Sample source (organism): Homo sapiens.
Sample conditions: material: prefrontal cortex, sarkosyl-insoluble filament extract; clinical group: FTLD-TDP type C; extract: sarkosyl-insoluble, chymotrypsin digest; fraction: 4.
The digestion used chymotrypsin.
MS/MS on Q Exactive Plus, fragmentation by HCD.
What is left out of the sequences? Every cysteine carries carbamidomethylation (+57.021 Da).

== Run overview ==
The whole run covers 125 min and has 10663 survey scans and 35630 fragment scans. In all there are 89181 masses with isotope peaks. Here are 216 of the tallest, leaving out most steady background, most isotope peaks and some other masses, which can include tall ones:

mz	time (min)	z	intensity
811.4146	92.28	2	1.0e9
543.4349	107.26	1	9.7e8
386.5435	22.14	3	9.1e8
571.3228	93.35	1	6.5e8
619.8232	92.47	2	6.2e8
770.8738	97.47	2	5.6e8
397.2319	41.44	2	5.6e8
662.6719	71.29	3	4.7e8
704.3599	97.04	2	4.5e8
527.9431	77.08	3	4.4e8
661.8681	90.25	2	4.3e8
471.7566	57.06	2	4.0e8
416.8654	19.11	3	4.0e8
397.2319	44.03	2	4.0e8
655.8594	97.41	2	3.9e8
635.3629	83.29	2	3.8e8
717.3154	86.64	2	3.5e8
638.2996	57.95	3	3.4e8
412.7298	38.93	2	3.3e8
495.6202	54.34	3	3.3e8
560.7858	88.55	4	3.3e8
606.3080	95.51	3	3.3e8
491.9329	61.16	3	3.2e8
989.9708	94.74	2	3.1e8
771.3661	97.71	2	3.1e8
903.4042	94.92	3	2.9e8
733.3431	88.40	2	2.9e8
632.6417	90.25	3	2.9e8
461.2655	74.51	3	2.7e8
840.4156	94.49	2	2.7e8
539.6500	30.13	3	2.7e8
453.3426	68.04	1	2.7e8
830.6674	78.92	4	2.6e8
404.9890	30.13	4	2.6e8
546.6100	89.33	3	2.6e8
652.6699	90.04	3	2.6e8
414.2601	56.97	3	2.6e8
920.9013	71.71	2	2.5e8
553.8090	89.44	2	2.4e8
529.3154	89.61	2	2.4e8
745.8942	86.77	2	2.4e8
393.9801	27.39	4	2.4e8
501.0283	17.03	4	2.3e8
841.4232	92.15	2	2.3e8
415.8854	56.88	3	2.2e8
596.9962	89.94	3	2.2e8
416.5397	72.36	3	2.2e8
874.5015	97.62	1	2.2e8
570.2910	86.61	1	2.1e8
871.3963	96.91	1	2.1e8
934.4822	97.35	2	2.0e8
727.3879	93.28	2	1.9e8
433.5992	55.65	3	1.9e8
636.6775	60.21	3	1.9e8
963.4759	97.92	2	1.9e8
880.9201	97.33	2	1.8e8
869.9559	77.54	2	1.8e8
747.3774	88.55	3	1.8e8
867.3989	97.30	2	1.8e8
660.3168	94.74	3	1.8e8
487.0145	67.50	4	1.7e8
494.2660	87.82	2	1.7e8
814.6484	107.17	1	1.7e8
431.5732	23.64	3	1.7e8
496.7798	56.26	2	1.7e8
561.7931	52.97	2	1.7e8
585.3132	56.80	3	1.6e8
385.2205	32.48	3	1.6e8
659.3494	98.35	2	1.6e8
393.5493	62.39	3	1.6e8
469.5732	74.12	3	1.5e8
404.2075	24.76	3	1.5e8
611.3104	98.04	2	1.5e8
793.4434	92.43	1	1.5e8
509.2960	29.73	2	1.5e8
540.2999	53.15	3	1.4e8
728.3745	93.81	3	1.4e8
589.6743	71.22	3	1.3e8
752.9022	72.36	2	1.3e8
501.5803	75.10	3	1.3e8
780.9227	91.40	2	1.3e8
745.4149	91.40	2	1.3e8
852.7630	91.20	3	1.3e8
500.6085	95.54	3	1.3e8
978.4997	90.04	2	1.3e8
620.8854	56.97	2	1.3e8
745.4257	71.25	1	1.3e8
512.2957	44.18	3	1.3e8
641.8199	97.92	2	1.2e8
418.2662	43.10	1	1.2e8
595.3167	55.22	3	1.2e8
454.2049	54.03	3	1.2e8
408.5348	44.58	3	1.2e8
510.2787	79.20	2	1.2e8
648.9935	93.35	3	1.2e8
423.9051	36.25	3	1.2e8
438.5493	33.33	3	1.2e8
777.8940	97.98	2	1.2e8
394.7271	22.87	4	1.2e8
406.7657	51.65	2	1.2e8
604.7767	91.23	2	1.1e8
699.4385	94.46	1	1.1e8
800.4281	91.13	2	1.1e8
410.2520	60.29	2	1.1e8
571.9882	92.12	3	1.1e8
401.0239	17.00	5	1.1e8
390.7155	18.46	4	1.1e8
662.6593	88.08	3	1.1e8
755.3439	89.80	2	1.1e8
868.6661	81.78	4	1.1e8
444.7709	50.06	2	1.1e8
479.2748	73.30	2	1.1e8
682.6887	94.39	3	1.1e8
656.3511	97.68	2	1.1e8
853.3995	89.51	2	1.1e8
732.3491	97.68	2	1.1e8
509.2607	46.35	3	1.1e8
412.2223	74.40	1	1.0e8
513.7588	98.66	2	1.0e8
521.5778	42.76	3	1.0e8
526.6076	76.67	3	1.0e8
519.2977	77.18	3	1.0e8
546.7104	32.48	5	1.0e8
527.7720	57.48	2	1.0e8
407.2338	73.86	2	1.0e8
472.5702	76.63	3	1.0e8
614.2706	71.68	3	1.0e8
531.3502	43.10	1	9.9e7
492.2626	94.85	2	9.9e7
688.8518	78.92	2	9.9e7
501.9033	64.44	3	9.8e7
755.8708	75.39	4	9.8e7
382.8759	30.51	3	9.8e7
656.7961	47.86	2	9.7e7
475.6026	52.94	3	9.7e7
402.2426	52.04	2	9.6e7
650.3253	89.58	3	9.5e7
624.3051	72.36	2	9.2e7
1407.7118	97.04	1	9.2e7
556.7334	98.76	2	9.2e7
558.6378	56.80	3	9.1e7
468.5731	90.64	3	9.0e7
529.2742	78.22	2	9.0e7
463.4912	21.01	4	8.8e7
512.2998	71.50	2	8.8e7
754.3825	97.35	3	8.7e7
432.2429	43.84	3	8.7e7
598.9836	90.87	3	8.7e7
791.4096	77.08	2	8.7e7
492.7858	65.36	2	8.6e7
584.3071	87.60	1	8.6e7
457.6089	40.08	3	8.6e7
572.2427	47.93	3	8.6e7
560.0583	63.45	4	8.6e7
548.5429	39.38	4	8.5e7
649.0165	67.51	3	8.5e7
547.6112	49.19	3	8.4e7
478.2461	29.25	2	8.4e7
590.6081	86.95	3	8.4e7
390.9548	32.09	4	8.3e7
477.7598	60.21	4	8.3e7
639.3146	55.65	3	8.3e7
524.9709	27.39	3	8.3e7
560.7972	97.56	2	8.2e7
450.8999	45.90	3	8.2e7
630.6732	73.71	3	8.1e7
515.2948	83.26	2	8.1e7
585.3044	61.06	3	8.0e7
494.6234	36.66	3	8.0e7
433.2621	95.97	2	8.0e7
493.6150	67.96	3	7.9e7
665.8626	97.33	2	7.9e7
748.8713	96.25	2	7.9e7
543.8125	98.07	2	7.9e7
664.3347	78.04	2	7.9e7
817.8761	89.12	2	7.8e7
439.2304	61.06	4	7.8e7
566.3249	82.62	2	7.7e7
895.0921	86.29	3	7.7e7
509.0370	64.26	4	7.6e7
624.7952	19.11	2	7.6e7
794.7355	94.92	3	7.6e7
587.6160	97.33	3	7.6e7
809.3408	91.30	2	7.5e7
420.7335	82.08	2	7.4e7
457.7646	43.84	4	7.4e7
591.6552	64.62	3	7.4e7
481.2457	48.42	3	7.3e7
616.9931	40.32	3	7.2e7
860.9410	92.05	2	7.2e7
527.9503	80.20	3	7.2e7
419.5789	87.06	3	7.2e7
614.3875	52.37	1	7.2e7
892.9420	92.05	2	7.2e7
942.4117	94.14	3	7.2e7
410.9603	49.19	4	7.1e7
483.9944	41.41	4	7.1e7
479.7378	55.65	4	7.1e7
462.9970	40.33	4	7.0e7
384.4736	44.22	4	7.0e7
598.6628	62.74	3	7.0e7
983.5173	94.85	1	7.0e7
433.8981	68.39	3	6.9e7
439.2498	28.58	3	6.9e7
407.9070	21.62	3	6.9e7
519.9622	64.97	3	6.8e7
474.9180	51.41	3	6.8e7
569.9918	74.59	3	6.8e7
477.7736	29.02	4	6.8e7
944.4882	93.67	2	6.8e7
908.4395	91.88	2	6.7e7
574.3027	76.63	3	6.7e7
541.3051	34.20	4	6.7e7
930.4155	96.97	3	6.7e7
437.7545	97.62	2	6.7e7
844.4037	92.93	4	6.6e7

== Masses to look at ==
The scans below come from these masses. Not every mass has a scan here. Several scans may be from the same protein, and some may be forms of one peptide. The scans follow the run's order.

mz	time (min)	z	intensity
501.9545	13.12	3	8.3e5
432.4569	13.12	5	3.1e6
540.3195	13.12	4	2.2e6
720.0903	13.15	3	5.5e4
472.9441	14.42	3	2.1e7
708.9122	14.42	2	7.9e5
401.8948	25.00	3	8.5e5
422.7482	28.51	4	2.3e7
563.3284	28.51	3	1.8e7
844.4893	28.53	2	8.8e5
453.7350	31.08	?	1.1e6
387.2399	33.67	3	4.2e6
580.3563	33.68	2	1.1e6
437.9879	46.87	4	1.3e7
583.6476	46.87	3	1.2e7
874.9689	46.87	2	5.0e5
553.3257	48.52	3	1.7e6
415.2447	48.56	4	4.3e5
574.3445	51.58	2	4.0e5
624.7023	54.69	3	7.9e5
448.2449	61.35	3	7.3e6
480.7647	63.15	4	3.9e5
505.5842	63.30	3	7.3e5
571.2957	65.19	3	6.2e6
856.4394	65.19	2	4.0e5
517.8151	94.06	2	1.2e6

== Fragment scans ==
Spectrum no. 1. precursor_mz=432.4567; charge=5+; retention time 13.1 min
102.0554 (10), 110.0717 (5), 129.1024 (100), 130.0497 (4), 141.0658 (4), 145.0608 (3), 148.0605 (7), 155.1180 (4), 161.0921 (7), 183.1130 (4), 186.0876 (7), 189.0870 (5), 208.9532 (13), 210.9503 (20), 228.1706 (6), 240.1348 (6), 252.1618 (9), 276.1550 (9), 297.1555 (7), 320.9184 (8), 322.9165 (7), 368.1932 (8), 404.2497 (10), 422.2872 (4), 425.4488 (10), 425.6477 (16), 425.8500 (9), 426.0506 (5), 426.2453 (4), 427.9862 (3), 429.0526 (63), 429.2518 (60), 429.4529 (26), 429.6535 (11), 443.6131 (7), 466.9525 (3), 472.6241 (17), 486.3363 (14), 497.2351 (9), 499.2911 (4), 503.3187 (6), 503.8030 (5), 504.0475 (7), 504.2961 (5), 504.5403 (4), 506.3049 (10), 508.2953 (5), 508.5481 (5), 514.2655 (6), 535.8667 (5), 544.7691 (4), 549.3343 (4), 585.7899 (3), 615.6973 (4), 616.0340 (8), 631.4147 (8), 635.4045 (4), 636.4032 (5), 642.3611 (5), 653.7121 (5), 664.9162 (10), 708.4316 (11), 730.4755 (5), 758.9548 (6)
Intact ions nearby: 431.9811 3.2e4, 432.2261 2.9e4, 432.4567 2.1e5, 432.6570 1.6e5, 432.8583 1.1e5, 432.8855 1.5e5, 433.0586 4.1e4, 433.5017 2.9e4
Match: KANAEKTSGSNVKIVKVKKE (99%)
Source protein: ATP synthase F(1) complex subunit epsilon, mitochondrial (ATP5F1E, P56381)
Peaks accounted for: immonium E at 102.0554 | y1-H2O at 130.0497 | y1 at 148.0605 | b2-NH3 at 183.1130 | y4++ at 252.1618 | y2 at 276.1550 | b3-NH3 at 297.1555 | b4-NH3 at 368.1932 | y3 at 404.2497 | y7++ at 422.2872 | precursor-NH3^5 at 429.0526 | precursor-NH3^5 iso1 at 429.2518 | precursor-NH3^5 iso2 at 429.4529 | precursor-NH3^5 iso3 at 429.6535 | y12+++ at 443.6131 | y13+++ at 472.6241 | y8++ at 486.3363 | b5-NH3 at 497.2351 | y4 at 503.3187 | y14+++ at 506.3049 | b5 at 514.2655 | y9++ at 535.8667 | b11++ at 544.7691 | b12-NH3++ at 585.7899 | y17+++ at 615.6973 | y17+++ iso1 at 616.0340 | y5 at 631.4147 | y11++ at 636.4032 | b6 at 642.3611 | y18+++ at 653.7121 | y12++ at 664.9162 | y13++ at 708.4316 | y6 at 730.4755 | y14++ at 758.9548

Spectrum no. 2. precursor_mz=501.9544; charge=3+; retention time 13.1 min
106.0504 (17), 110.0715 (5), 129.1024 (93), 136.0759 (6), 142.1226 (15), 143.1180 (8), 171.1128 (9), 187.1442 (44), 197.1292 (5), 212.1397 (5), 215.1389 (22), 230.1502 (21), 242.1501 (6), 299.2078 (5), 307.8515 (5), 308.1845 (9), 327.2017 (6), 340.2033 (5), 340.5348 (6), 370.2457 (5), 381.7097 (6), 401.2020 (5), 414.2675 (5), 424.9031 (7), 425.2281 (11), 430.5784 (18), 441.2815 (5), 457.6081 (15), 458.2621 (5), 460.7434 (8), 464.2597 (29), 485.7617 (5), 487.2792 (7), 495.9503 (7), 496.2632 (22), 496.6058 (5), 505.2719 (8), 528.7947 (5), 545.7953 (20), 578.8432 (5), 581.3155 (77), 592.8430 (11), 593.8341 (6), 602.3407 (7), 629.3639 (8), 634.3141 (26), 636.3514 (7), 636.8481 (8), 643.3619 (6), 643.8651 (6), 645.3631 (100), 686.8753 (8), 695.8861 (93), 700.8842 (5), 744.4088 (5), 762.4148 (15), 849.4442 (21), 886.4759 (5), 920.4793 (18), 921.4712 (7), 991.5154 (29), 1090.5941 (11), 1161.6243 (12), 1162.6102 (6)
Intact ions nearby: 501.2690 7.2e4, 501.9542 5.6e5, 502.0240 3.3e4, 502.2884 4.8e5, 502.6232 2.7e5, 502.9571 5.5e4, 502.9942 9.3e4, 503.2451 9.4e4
Match: ITKAVAASKERSGVS (99%)
Source protein: Histone H1.4 (H1-4, P10412) (or a close relative)
Peaks accounted for: y1 at 106.0504 | int AV-CO at 143.1180 | int AV at 171.1128 | a2 at 187.1442 | b2-H2O at 197.1292 | int TK-H2O at 212.1397 | b2 at 215.1389 | int TK at 230.1502 | int AVA at 242.1501 | int KAV at 299.2078 | int KAVA at 370.2457 | y7++ at 381.7097 | b4 at 414.2675 | y8++ at 425.2281 | y13+++ at 430.5784 | y9++ at 460.7434 | y14+++ at 464.2597 | precursor-H2O+++ at 495.9503 | y10++ at 496.2632 | y5 at 505.2719 | y11++ at 545.7953 | y12++ at 581.3155 | y6 at 634.3141 | y13-H2O++ at 636.3514 | y13-NH3++ at 636.8481 | y13++ at 645.3631 | y14-H2O++ at 686.8753 | y14++ at 695.8861 | y7-H2O at 744.4088 | y7 at 762.4148 | y8 at 849.4442 | y9 at 920.4793 | y10 at 991.5154 | y11 at 1090.5941 | y12 at 1161.6243

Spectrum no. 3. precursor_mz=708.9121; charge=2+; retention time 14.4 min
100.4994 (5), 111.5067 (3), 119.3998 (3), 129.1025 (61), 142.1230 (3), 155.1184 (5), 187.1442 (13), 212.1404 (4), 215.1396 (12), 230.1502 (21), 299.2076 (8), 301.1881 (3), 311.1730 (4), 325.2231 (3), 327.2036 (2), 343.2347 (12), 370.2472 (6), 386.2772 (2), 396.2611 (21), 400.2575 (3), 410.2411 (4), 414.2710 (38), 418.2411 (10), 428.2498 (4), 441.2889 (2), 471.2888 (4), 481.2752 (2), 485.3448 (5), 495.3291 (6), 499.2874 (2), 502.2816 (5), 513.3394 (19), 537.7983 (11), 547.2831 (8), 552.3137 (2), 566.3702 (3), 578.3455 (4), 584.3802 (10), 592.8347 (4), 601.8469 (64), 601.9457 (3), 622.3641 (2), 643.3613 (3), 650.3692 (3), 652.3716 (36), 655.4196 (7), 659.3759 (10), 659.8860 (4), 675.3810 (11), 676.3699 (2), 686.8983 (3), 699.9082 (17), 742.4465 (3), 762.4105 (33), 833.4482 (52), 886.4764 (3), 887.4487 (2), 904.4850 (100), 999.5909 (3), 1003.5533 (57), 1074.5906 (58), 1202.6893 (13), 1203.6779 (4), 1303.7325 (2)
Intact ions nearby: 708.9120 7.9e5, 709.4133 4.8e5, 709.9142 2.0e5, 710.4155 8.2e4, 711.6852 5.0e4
Relative to scan 2, this peptide measures about 87.03 Da lighter. Recurring here: that scan's b2 and b4. Moved by the same mass: scan 2's y5 to 418.2411 (y4 here), y6 to 547.2831 (y5 here), y7 to 675.3810 (y6 here), y8 to 762.4105 (y7 here), y9 to 833.4482 (y8 here).
Match: ITKAVAASKERSGV (99%)
Source protein: Histone H1.4 (H1-4, P10412) (or a close relative)
Peaks accounted for: a2 at 187.1442 | int TK-H2O at 212.1404 | b2 at 215.1396 | int TK at 230.1502 | int KAV at 299.2076 | int TKA at 301.1881 | b3-H2O at 325.2231 | b3 at 343.2347 | int KAVA at 370.2472 | a4 at 386.2772 | b4-H2O at 396.2611 | int TKAV at 400.2575 | b4 at 414.2710 | y4 at 418.2411 | a5 at 485.3448 | b5-H2O at 495.3291 | y10++ at 502.2816 | b5 at 513.3394 | y11++ at 537.7983 | y5 at 547.2831 | b6-H2O at 566.3702 | b11++ at 578.3455 | b6 at 584.3802 | y12++ at 601.8469 | y13-H2O++ at 643.3613 | b13++ at 650.3692 | y13++ at 652.3716 | b7 at 655.4196 | y6 at 675.3810 | precursor-H2O++ at 699.9082 | b8 at 742.4465 | y7 at 762.4105 | y8 at 833.4482 | y9-H2O at 886.4764 | y9 at 904.4850 | b10 at 999.5909 | y10 at 1003.5533 | y11 at 1074.5906 | y12 at 1202.6893 | y13 at 1303.7325

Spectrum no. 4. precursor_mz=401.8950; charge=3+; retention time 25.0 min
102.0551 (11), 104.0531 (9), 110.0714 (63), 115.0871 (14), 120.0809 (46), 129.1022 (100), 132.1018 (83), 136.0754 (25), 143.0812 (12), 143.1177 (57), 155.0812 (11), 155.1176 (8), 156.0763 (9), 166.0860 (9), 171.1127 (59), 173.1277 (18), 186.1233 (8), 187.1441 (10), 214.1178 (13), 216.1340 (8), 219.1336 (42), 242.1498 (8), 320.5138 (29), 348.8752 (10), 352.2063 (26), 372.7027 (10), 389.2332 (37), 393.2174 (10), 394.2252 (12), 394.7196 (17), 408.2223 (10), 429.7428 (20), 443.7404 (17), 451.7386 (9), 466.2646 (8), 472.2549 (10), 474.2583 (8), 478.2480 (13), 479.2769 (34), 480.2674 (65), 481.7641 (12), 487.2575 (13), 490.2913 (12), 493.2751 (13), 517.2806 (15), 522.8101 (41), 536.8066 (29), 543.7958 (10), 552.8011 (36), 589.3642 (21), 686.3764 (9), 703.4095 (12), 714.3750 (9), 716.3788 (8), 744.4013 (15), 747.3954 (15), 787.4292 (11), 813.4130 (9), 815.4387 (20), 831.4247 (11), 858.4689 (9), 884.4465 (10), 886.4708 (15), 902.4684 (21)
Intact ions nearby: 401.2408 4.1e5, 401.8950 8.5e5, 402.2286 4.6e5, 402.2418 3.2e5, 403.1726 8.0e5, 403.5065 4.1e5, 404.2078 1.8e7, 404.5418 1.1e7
Match: VAASKERSGVSL (99%)
Source protein: Histone H1.4 (H1-4, P10412) (or a close relative)
Peaks accounted for: immonium E at 102.0551 | y1 at 132.1018 | a2 at 143.1177 | b2 at 171.1127 | y2 at 219.1336 | b3 at 242.1498 | y8-NH3++ at 429.7428 | b9++ at 443.7404 | y9++ at 481.7641 | b10++ at 493.2751 | y10++ at 517.2806 | y11-H2O++ at 543.7958 | y11++ at 552.8011 | y7 at 747.3954 | y8-NH3 at 858.4689 | b9 at 886.4708

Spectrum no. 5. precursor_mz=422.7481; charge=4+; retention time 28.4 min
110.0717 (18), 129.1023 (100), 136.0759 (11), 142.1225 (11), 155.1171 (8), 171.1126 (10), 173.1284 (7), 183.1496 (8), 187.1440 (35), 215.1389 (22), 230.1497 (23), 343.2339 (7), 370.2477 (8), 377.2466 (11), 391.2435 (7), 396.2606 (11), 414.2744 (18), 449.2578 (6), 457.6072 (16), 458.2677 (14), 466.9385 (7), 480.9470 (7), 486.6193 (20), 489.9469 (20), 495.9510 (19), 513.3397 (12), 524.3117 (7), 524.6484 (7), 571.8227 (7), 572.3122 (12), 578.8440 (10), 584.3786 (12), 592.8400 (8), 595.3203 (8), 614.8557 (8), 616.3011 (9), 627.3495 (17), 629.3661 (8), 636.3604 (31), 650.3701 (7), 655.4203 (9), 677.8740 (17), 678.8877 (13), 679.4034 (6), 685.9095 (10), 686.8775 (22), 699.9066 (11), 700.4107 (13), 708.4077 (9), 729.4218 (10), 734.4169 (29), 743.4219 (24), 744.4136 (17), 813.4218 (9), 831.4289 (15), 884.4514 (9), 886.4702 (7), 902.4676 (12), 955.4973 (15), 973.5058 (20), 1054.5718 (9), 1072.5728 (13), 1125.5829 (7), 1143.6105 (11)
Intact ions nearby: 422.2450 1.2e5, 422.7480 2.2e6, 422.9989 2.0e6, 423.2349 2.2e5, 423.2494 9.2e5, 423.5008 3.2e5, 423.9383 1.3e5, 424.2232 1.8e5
Against scan 3, the neutral mass is about 271.15 Da heavier. Recurring here: that scan's b2, b3, b4, b5, b6, b7 and b13++.
Match: ITKAVAASKERSGVSLA (99%)
Source protein: Histone H1.4 (H1-4, P10412) (or a close relative)
Peaks accounted for: a2 at 187.1440 | b2 at 215.1389 | b3 at 343.2339 | int KAVA at 370.2477 | b4-H2O at 396.2606 | b4 at 414.2744 | y14+++ at 449.2578 | b14+++ at 466.9385 | b15+++ at 495.9510 | b5 at 513.3397 | b6 at 584.3786 | b13++ at 650.3701 | b7 at 655.4203 | b14++ at 699.9066 | b14++ iso1 at 700.4107 | b15-H2O++ at 734.4169 | b15++ at 743.4219

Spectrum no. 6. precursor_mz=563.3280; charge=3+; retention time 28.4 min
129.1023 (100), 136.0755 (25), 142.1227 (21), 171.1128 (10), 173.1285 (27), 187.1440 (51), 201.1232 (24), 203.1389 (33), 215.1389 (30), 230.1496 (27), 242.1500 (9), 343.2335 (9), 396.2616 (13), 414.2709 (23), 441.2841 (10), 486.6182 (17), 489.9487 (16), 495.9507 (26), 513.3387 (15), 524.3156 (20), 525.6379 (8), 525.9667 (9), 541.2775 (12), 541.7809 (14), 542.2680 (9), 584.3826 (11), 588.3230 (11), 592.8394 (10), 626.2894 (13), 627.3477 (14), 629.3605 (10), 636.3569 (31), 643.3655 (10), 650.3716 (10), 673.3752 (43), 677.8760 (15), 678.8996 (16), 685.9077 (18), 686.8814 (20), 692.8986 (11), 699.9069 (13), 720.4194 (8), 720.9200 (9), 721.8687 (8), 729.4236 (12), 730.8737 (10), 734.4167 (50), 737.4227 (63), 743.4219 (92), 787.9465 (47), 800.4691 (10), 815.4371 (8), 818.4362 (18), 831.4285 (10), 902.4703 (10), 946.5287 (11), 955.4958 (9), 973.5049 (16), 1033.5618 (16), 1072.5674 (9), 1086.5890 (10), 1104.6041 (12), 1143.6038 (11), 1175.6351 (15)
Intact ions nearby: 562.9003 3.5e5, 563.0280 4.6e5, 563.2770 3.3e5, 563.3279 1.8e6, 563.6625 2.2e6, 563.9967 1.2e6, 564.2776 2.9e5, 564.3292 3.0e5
The same neutral mass as scan 5, in a different charge state and at about the same time. Recurring here: scan 5's b2, b3, b4, b5, b13++, b14++ and b15++.
Match: ITKAVAASKERSGVSLA (99%)
Source protein: Histone H1.4 (H1-4, P10412) (or a close relative)
Peaks accounted for: int AV at 171.1128 | int SL-CO at 173.1285 | a2 at 187.1440 | int SL at 201.1232 | y2 at 203.1389 | b2 at 215.1389 | int TK at 230.1496 | int AVA at 242.1500 | b3 at 343.2335 | b4-H2O at 396.2616 | b4 at 414.2709 | b5 at 513.3387 | y12++ at 588.3230 | b13++ at 650.3716 | y14++ at 673.3752 | b14++ at 699.9069 | b15-H2O++ at 734.4167 | y15++ at 737.4227 | b15++ at 743.4219 | y16++ at 787.9465 | y8 at 818.4362 | y9 at 946.5287 | y10 at 1033.5618 | y11-H2O at 1086.5890 | y11 at 1104.6041 | y12 at 1175.6351

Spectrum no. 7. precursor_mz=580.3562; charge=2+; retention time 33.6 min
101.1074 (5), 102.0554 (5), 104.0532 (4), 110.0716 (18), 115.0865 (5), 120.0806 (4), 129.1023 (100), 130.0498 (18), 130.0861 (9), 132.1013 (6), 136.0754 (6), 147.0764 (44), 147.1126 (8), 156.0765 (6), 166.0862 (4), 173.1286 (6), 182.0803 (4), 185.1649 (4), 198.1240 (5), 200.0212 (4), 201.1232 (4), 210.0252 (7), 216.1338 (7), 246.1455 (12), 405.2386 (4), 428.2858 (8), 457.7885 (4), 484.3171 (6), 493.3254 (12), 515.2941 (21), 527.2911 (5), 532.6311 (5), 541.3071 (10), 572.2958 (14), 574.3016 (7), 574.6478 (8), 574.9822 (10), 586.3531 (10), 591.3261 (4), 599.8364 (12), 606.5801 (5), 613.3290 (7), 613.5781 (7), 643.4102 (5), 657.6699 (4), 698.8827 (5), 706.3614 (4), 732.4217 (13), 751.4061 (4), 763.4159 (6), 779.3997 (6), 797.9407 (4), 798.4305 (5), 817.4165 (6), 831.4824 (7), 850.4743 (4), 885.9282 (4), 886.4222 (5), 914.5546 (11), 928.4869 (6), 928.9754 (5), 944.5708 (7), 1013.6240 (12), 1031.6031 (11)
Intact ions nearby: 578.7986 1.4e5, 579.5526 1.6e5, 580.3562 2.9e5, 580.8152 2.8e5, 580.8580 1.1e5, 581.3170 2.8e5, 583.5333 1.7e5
Match: KSLVSKGTLVQ (99%)
Source protein: Histone H1.4 (H1-4, P10412) (or a close relative)
Peaks accounted for: a1 at 101.1074 | y1-NH3 at 130.0498 | y1 at 147.0764 | b2-H2O at 198.1240 | b2 at 216.1338 | y2 at 246.1455 | b4 at 428.2858 | b9++ at 457.7885 | b6 at 643.4102 | y7 at 732.4217 | y8 at 831.4824 | b9 at 914.5546 | y9 at 944.5708 | b10 at 1013.6240 | y10 at 1031.6031

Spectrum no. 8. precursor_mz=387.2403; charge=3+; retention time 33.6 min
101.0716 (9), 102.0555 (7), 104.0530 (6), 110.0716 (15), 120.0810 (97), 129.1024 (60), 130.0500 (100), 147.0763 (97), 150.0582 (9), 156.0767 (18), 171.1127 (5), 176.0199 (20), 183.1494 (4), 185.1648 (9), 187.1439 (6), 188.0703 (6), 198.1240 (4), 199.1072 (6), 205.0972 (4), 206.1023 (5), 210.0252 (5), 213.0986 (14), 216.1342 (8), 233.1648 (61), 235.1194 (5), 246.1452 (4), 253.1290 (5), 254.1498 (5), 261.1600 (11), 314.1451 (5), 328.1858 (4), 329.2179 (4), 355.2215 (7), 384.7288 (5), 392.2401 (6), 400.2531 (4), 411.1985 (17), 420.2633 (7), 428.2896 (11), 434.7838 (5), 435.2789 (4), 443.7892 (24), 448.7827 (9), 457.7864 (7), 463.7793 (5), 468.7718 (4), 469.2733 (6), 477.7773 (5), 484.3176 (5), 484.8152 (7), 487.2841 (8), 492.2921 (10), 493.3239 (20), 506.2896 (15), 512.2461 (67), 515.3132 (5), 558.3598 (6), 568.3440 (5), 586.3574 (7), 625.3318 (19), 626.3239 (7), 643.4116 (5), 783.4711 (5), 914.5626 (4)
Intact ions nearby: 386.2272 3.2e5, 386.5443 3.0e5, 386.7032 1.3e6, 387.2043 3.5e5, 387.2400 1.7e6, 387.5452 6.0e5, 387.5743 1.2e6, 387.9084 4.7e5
Same neutral mass as scan 7, in a different charge state and at about the same time. Recurring here: scan 7's b2, b4, b6, b9, b9++, y1 and y2.
Match: KSLVSKGTLVQ (99%)
Source protein: Histone H1.4 (H1-4, P10412) (or a close relative)
Peaks accounted for: immonium Q at 101.0716 | y1-NH3 at 130.0500 | y1 at 147.0763 | b2-H2O at 198.1240 | b2-NH3 at 199.1072 | b2 at 216.1342 | y2 at 246.1452 | b3 at 329.2179 | b8-H2O++ at 392.2401 | int KGTL at 400.2531 | b4 at 428.2896 | b9-H2O++ at 448.7827 | b9++ at 457.7864 | y9-H2O++ at 463.7793 | b5 at 515.3132 | b6 at 643.4116 | b8-H2O at 783.4711 | b9 at 914.5626

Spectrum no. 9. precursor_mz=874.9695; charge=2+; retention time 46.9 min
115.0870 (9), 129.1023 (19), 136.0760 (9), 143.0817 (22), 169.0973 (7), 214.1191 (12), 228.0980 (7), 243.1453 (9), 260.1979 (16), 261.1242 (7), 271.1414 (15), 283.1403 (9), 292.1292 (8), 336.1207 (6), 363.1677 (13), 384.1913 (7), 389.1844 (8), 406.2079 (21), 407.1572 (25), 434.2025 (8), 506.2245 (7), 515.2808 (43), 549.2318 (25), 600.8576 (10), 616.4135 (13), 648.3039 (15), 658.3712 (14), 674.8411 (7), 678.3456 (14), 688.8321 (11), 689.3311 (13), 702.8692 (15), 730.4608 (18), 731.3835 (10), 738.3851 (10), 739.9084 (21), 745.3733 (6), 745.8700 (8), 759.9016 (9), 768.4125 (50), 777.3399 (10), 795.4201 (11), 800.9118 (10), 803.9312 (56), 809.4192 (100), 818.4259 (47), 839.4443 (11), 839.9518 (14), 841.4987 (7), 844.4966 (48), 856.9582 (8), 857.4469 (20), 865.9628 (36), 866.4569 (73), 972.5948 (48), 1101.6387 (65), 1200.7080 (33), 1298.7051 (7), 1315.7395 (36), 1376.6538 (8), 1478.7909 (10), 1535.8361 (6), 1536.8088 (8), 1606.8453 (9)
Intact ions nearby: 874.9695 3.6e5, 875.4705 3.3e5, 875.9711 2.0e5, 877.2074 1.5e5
Match: AAAGYDVEKNNSRIKL (99%)
Source protein: Histone H1.4 (H1-4, P10412) (or a close relative)
Peaks accounted for: a2 at 115.0870 | immonium Y at 136.0760 | b2 at 143.0817 | b3 at 214.1191 | a4 at 243.1453 | y2 at 260.1979 | b4 at 271.1414 | int AGY at 292.1292 | int GYD at 336.1207 | int AAGY at 363.1677 | a5 at 406.2079 | int AGYD at 407.1572 | b5 at 434.2025 | b6 at 549.2318 | y10++ at 600.8576 | y5 at 616.4135 | b7 at 648.3039 | y11++ at 658.3712 | b13++ at 688.8321 | b13++ iso1 at 689.3311 | y6 at 730.4608 | y12-NH3++ at 731.3835 | y12++ at 739.9084 | b14++ at 745.3733 | b14++ iso1 at 745.8700 | y13-NH3++ at 759.9016 | y13++ at 768.4125 | b8 at 777.3399 | y14-NH3++ at 795.4201 | b15-NH3++ at 800.9118 | y14++ at 803.9312 | b15++ at 809.4192 | y15++ at 839.4443 | y15++ iso1 at 839.9518 | y7 at 844.4966 | precursor-H2O++ at 865.9628 | precursor-NH3++ at 866.4569 | y8 at 972.5948 | y9 at 1101.6387 | y10 at 1200.7080 | y11-NH3 at 1298.7051 | y11 at 1315.7395 | b13 at 1376.6538 | y12 at 1478.7909 | y13 at 1535.8361 | y14 at 1606.8453

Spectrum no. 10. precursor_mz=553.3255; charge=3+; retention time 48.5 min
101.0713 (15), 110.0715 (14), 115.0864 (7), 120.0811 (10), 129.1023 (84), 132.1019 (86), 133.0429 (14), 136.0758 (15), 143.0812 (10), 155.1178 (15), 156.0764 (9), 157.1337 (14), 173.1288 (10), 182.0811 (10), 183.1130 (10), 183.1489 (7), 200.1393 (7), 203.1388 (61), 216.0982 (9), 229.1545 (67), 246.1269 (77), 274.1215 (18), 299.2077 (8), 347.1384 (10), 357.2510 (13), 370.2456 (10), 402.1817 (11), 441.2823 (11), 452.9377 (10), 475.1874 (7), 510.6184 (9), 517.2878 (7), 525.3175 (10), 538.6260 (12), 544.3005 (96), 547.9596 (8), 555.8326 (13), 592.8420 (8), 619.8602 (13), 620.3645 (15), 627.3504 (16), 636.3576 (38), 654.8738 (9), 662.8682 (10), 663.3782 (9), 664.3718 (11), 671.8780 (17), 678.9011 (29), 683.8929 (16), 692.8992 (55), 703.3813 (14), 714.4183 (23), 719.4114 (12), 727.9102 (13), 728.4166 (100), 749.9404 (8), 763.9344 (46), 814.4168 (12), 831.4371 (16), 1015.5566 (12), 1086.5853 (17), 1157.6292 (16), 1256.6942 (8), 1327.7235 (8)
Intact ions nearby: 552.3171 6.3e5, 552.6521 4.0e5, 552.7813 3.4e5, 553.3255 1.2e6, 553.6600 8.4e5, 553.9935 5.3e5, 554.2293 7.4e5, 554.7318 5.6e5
Match: KAVAASKERSGVSLAAL (99%)
Source protein: Histone H1.4 (H1-4, P10412) (or a close relative)
Peaks accounted for: y1 at 132.1019 | b2-NH3 at 183.1130 | b2 at 200.1393 | y2 at 203.1388 | b3 at 299.2077 | b4 at 370.2456 | b5 at 441.2823 | b12++ at 592.8420 | b13-H2O++ at 627.3504 | b13++ at 636.3576 | b14-H2O++ at 683.8929 | b14++ at 692.8992 | b15-H2O++ at 719.4114 | b15++ at 728.4166 | b16++ at 763.9344

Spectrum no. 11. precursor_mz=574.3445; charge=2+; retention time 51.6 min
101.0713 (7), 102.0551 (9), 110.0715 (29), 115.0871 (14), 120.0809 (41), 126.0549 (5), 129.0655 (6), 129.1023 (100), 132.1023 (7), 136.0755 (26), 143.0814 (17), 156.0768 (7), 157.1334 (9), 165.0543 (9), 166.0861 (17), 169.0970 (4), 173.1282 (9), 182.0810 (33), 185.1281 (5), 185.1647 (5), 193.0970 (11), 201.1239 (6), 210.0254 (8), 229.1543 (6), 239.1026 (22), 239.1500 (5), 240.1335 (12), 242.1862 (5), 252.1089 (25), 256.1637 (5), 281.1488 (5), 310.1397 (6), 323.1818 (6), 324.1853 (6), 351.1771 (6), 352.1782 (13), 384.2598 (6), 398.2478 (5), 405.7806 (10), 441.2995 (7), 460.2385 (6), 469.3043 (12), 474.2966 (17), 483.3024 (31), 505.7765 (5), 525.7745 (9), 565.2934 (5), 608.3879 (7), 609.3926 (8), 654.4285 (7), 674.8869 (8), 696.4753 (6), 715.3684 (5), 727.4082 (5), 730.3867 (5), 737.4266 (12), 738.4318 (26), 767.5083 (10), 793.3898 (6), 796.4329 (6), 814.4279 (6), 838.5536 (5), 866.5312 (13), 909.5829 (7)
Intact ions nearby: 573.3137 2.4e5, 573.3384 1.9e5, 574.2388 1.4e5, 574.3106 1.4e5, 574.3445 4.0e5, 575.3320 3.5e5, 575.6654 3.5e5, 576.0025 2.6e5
Match: AALKKALAAAGY (99%)
Source protein: Histone H1.4 (H1-4, P10412) (or a close relative)
Peaks accounted for: a2 at 115.0871 | immonium Y at 136.0755 | b2 at 143.0814 | y1 at 182.0810 | y2 at 239.1026 | b3 at 256.1637 | y3 at 310.1397 | b4 at 384.2598 | y6 at 565.2934 | b7 at 696.4753 | b8 at 767.5083 | b9 at 838.5536 | b10 at 909.5829

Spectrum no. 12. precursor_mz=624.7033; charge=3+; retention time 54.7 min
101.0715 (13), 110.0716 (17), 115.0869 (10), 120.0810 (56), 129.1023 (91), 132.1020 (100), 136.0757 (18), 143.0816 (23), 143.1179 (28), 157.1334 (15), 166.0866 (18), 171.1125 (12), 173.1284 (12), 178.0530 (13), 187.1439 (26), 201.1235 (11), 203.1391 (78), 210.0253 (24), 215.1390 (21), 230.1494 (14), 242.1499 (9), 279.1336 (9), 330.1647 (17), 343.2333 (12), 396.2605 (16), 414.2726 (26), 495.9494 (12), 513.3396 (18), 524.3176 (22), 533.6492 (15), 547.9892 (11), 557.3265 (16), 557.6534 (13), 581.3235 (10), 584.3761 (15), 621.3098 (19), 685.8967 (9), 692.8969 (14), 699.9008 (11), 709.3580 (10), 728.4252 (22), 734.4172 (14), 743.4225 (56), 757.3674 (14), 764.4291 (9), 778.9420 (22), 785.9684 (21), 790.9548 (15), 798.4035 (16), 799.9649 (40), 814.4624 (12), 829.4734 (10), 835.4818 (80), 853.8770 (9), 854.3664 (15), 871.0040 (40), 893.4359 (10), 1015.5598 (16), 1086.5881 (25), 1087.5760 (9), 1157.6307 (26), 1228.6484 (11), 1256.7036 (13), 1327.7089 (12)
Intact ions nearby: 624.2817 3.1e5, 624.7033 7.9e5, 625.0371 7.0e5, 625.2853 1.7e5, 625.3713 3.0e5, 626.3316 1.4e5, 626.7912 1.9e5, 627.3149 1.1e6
Compared with scan 5, the neutral mass is about 184.12 Da heavier. Shared peaks include that scan's b2, b3, b4, b5, b6, b14++ and b15++.
Match: ITKAVAASKERSGVSLAAL (99%)
Source protein: Histone H1.4 (H1-4, P10412) (or a close relative)
Peaks accounted for: int AA-CO at 115.0869 | y1 at 132.1020 | int AA at 143.0816 | int AV-CO at 143.1179 | int AV at 171.1125 | int SL-CO at 173.1284 | a2 at 187.1439 | int SL at 201.1235 | y2 at 203.1391 | b2 at 215.1390 | int TK at 230.1494 | int AVA at 242.1499 | b3 at 343.2333 | b4-H2O at 396.2605 | b4 at 414.2726 | b5 at 513.3396 | b6 at 584.3761 | b14++ at 699.9008 | b15-H2O++ at 734.4172 | b15++ at 743.4225 | b16-H2O++ at 790.9548 | b16++ at 799.9649 | b17++ at 835.4818 | b18++ at 871.0040

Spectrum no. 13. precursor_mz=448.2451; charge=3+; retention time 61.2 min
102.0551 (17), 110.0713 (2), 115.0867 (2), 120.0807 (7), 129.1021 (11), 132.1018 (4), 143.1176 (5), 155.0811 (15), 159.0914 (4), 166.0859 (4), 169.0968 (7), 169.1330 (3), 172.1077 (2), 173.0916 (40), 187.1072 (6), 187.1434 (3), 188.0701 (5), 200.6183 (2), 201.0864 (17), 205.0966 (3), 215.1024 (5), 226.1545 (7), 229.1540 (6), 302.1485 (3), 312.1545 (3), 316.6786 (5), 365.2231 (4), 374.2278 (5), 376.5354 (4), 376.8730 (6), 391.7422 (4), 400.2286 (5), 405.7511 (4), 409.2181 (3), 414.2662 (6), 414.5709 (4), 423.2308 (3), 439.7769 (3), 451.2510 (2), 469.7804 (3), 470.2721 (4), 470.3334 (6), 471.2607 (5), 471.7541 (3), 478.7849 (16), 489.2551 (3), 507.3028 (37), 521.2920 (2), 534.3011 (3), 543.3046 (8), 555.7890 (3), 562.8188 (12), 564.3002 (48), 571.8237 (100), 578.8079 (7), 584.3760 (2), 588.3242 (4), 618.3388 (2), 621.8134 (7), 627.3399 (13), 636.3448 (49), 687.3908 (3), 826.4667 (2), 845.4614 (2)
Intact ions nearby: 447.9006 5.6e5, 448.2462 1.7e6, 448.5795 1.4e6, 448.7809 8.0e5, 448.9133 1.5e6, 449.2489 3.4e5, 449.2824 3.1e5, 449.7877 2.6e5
Match: none found

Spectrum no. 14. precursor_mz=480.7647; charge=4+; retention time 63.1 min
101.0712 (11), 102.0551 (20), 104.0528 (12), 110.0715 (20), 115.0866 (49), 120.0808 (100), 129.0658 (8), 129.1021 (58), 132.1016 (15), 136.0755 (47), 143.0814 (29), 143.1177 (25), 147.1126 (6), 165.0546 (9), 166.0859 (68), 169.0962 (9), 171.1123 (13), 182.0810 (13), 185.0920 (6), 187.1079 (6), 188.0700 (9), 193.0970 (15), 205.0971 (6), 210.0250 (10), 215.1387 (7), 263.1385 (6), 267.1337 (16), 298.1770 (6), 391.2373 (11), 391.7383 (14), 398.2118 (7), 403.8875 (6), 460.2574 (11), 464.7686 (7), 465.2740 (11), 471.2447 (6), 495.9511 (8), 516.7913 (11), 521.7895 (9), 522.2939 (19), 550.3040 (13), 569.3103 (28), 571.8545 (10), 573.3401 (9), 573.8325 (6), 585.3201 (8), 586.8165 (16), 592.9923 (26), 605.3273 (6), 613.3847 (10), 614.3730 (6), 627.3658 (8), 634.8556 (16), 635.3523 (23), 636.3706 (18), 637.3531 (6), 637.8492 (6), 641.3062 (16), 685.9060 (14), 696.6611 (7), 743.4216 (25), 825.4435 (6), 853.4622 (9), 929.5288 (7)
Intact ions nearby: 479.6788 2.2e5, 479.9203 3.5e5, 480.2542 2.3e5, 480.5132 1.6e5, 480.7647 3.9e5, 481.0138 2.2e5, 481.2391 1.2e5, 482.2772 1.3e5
Match: AAAGYDVEKNNSRIKLGL picked at isotope +1 (80%) / AAAGYDVEKNNSRIKLGI picked at isotope +1 (10%)
The I/L forms fit the peaks equally well.
Source protein: Histone H1.4 (H1-4, P10412) (or a close relative)
Fragments explained for the leading candidate: immonium E at 102.0551 | a2 at 115.0866 | y1 at 132.1016 | immonium Y at 136.0755 | b2 at 143.0814 | y2-H2O at 171.1123 | y13+++ at 495.9511 | y14+++ at 550.3040 | y15+++ at 569.3103 | y10++ at 571.8545 | y16+++ at 592.9923 | y11-H2O++ at 627.3658 | y11++ at 636.3706 | y12++ at 685.9060 | y13++ at 743.4216 | y15++ at 853.4622

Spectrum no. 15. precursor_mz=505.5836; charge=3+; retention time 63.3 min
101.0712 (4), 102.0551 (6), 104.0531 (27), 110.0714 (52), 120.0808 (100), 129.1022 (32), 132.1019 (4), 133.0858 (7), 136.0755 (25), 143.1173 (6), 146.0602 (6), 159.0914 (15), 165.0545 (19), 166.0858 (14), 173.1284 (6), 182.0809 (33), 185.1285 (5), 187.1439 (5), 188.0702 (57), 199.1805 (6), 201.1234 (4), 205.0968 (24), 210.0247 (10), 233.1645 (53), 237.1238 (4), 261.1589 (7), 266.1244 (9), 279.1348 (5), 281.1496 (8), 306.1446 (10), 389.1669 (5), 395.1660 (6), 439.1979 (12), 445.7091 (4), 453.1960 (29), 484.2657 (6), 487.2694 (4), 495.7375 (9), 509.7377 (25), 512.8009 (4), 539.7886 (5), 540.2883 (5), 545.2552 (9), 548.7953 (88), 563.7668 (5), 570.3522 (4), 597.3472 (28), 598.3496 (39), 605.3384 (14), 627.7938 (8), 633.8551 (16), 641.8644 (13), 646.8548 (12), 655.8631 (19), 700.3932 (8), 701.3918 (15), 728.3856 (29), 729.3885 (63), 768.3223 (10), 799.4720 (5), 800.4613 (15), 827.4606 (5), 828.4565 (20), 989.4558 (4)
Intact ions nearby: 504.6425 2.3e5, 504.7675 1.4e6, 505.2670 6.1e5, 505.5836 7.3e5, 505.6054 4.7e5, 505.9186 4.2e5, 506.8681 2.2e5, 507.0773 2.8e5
Match: FIAGHETSANHLAF (90%)
Source protein: Cholesterol 24-hydroxylase (CYP46A1, Q9Y6A2)
Peaks accounted for: immonium E at 102.0551 | immonium H at 110.0714 | immonium F at 120.0808 | y1 at 166.0858 | a2 at 233.1645 | y2 at 237.1238 | b2 at 261.1589 | int AGH at 266.1244 | int ETSA at 389.1669 | int AGHE at 395.1660 | y4 at 487.2694 | y10++ at 563.7668 | y12++ at 627.7938 | y9 at 989.4558

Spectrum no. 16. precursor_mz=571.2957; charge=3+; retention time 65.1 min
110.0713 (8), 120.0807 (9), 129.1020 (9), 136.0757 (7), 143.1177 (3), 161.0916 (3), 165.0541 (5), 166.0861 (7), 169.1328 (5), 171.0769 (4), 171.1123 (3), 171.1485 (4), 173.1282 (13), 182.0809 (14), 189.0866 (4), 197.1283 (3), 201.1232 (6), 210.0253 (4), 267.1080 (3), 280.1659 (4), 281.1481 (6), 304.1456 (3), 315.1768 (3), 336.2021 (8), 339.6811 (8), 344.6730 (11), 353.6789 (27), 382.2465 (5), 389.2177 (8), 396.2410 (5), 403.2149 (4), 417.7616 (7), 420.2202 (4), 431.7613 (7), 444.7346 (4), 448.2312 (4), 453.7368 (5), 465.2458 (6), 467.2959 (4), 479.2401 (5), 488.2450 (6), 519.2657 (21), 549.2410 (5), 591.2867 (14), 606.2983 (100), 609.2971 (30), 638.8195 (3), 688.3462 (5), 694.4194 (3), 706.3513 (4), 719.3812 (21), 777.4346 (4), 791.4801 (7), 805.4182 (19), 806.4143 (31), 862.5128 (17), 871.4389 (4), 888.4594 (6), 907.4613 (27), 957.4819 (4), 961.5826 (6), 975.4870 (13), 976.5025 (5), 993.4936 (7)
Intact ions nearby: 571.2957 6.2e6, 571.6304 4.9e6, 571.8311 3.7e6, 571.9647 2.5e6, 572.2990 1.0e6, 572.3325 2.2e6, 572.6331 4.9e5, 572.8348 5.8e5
Match: VVHEGSPVTSISARSW (99%)
Source protein: WD repeat-containing protein 13 (WDR13, Q9H1Z4)
Peaks accounted for: immonium H at 110.0713 | int TS-CO at 161.0916 | int PV-CO at 169.1328 | int TS-H2O at 171.0769 | a2 at 171.1485 | int VT-CO at 173.1282 | int TS at 189.0866 | int PV at 197.1283 | int VT at 201.1232 | int HE at 267.1080 | int SAR at 315.1768 | b3 at 336.2021 | b7-H2O++ at 344.6730 | b7++ at 353.6789 | b8++ at 403.2149 | b9-H2O++ at 444.7346 | y3 at 448.2312 | b9++ at 453.7368 | b4 at 465.2458 | b10-H2O++ at 488.2450 | y4 at 519.2657 | b6-H2O at 591.2867 | y5 at 606.2983 | b6 at 609.2971 | b7-H2O at 688.3462 | b7 at 706.3513 | y6 at 719.3812 | b8 at 805.4182 | y7 at 806.4143 | b9-H2O at 888.4594 | y8 at 907.4613 | b10-H2O at 975.4870 | b10 at 993.4936

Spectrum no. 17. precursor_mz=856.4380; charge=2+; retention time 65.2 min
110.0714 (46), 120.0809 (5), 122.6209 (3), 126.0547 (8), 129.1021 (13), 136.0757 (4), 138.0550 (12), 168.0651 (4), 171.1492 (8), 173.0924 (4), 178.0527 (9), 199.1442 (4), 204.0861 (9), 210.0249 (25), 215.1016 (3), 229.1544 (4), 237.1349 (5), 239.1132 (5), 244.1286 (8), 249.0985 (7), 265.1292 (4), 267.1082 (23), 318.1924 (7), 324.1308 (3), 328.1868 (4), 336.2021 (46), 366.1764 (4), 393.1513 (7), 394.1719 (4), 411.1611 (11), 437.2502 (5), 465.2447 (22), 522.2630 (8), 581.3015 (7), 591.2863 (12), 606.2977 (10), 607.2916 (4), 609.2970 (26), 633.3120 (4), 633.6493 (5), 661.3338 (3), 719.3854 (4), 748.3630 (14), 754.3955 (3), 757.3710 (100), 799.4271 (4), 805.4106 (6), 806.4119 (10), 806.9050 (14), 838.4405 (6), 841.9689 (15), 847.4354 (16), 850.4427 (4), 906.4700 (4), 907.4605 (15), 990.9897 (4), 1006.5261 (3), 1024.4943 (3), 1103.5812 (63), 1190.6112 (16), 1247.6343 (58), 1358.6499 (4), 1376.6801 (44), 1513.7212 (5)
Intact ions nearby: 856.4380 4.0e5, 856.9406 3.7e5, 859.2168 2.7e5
The same neutral mass as scan 16, at another charge and at about the same time. The peaks in common include scan 16's b3, b4, b6, b8, y5, y6, y7 and y8.
Match: VVHEGSPVTSISARSW (99%)
Source protein: WD repeat-containing protein 13 (WDR13, Q9H1Z4)
Peaks accounted for: immonium H at 110.0714 | a2 at 171.1492 | b2 at 199.1442 | int VH at 237.1349 | int HE-CO at 239.1132 | int HE-H2O at 249.0985 | int HE at 267.1082 | b3-H2O at 318.1924 | int HEG at 324.1308 | b3 at 336.2021 | int VHE at 366.1764 | int HEGS at 411.1611 | a4 at 437.2502 | b4 at 465.2447 | b5 at 522.2630 | a6 at 581.3015 | b6-H2O at 591.2863 | y5 at 606.2977 | b6 at 609.2970 | y6 at 719.3854 | y14-H2O++ at 748.3630 | b15++ at 754.3955 | y14++ at 757.3710 | b8 at 805.4106 | y7 at 806.4119 | y15++ at 806.9050 | precursor-H2O++ at 847.4354 | b9 at 906.4700 | y8 at 907.4605 | y9 at 1006.5261 | y10 at 1103.5812 | y11 at 1190.6112 | y12 at 1247.6343 | y13 at 1376.6801

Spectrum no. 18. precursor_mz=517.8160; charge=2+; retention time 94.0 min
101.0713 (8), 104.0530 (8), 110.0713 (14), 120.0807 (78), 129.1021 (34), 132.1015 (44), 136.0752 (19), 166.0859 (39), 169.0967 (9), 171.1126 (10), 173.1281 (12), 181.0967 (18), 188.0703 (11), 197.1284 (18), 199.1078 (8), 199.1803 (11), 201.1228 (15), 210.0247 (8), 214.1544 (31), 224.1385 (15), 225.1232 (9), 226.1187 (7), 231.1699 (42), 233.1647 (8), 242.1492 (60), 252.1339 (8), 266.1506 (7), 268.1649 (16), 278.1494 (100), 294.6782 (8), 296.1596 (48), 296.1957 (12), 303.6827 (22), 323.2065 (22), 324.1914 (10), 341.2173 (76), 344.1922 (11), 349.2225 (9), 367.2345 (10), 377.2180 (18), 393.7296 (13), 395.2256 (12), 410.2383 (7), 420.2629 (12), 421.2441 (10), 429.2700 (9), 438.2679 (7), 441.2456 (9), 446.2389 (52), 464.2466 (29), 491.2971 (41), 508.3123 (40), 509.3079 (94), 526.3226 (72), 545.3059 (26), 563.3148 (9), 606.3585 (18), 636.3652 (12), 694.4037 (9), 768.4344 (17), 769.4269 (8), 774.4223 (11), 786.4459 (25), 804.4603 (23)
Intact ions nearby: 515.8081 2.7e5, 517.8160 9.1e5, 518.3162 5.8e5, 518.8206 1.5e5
Match: QLVPAPPTVL (99%)
Source protein: WD repeat-containing protein 13 (WDR13, Q9H1Z4)
Peaks accounted for: a1 at 101.0713 | y1 at 132.1015 | int PA at 169.0967 | int PT-CO at 171.1126 | int TV-CO at 173.1281 | int PT-H2O at 181.0967 | int VP at 197.1284 | int PT at 199.1078 | int TV at 201.1228 | a2 at 214.1544 | b2-H2O at 224.1385 | b2-NH3 at 225.1232 | y2 at 231.1699 | b2 at 242.1492 | int PAP at 266.1506 | int VPA at 268.1649 | int PPT-H2O at 278.1494 | int PPT at 296.1596 | b3-H2O at 323.2065 | b3-NH3 at 324.1914 | b3 at 341.2173 | int PPTV at 395.2256 | b4-H2O at 420.2629 | b4-NH3 at 421.2441 | y4 at 429.2700 | b4 at 438.2679 | int PAPPT at 464.2466 | b5-H2O at 491.2971 | y5-H2O at 508.3123 | b5 at 509.3079 | y5 at 526.3226 | int PAPPTV at 563.3148 | b6 at 606.3585 | b8-H2O at 786.4459 | b8 at 804.4603

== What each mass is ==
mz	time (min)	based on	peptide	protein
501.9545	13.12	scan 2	ITKAVAASKERSGVS	H1-4 (or a close relative)
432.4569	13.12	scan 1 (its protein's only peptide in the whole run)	KANAEKTSGSNVKIVKVKKE	ATP5F1E (rests on one peptide)
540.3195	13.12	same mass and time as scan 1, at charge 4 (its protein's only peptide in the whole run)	KANAEKTSGSNVKIVKVKKE	ATP5F1E (rests on one peptide)
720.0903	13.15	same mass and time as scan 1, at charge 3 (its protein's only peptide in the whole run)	KANAEKTSGSNVKIVKVKKE	ATP5F1E (rests on one peptide)
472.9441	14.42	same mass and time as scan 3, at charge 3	ITKAVAASKERSGV	H1-4 (or a close relative)
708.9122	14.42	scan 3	ITKAVAASKERSGV	H1-4 (or a close relative)
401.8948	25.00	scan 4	VAASKERSGVSL	H1-4 (or a close relative)
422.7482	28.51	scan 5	ITKAVAASKERSGVSLA	H1-4 (or a close relative)
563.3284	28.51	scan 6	ITKAVAASKERSGVSLA	H1-4 (or a close relative)
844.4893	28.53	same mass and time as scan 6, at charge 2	ITKAVAASKERSGVSLA	H1-4 (or a close relative)
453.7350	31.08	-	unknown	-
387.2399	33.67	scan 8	KSLVSKGTLVQ	H1-4 (or a close relative)
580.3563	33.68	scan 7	KSLVSKGTLVQ	H1-4 (or a close relative)
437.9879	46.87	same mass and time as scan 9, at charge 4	AAAGYDVEKNNSRIKL	H1-4 (or a close relative)
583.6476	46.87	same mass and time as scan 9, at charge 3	AAAGYDVEKNNSRIKL	H1-4 (or a close relative)
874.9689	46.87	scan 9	AAAGYDVEKNNSRIKL	H1-4 (or a close relative)
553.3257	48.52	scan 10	KAVAASKERSGVSLAAL	H1-4 (or a close relative)
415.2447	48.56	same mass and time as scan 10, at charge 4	KAVAASKERSGVSLAAL	H1-4 (or a close relative)
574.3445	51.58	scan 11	AALKKALAAAGY	H1-4 (or a close relative)
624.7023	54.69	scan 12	ITKAVAASKERSGVSLAAL	H1-4 (or a close relative)
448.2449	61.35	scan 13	unknown	-
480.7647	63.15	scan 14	AAAGYDVEKNNSRIKLGL picked at isotope +1 (I or L uncertain)	H1-4 (or a close relative)
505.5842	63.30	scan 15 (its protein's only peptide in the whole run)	FIAGHETSANHLAF	CYP46A1 (rests on one peptide)
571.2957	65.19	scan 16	VVHEGSPVTSISARSW	WDR13
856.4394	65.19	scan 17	VVHEGSPVTSISARSW	WDR13
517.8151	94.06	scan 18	QLVPAPPTVL	WDR13

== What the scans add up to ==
- Scans 2, 3, 4, 5, 6, 7, 8, 9, 10, 11, 12 and 14: 10 peptides of Histone H1.4 (H1-4, P10412). These scans cover residues 44-95 of its 219 residues. Each could also come from a close relative.
- Scans 16, 17 and 18: 2 peptides of WD repeat-containing protein 13 (WDR13, Q9H1Z4). These scans cover residues 201-210 and 347-362 of its 485 residues.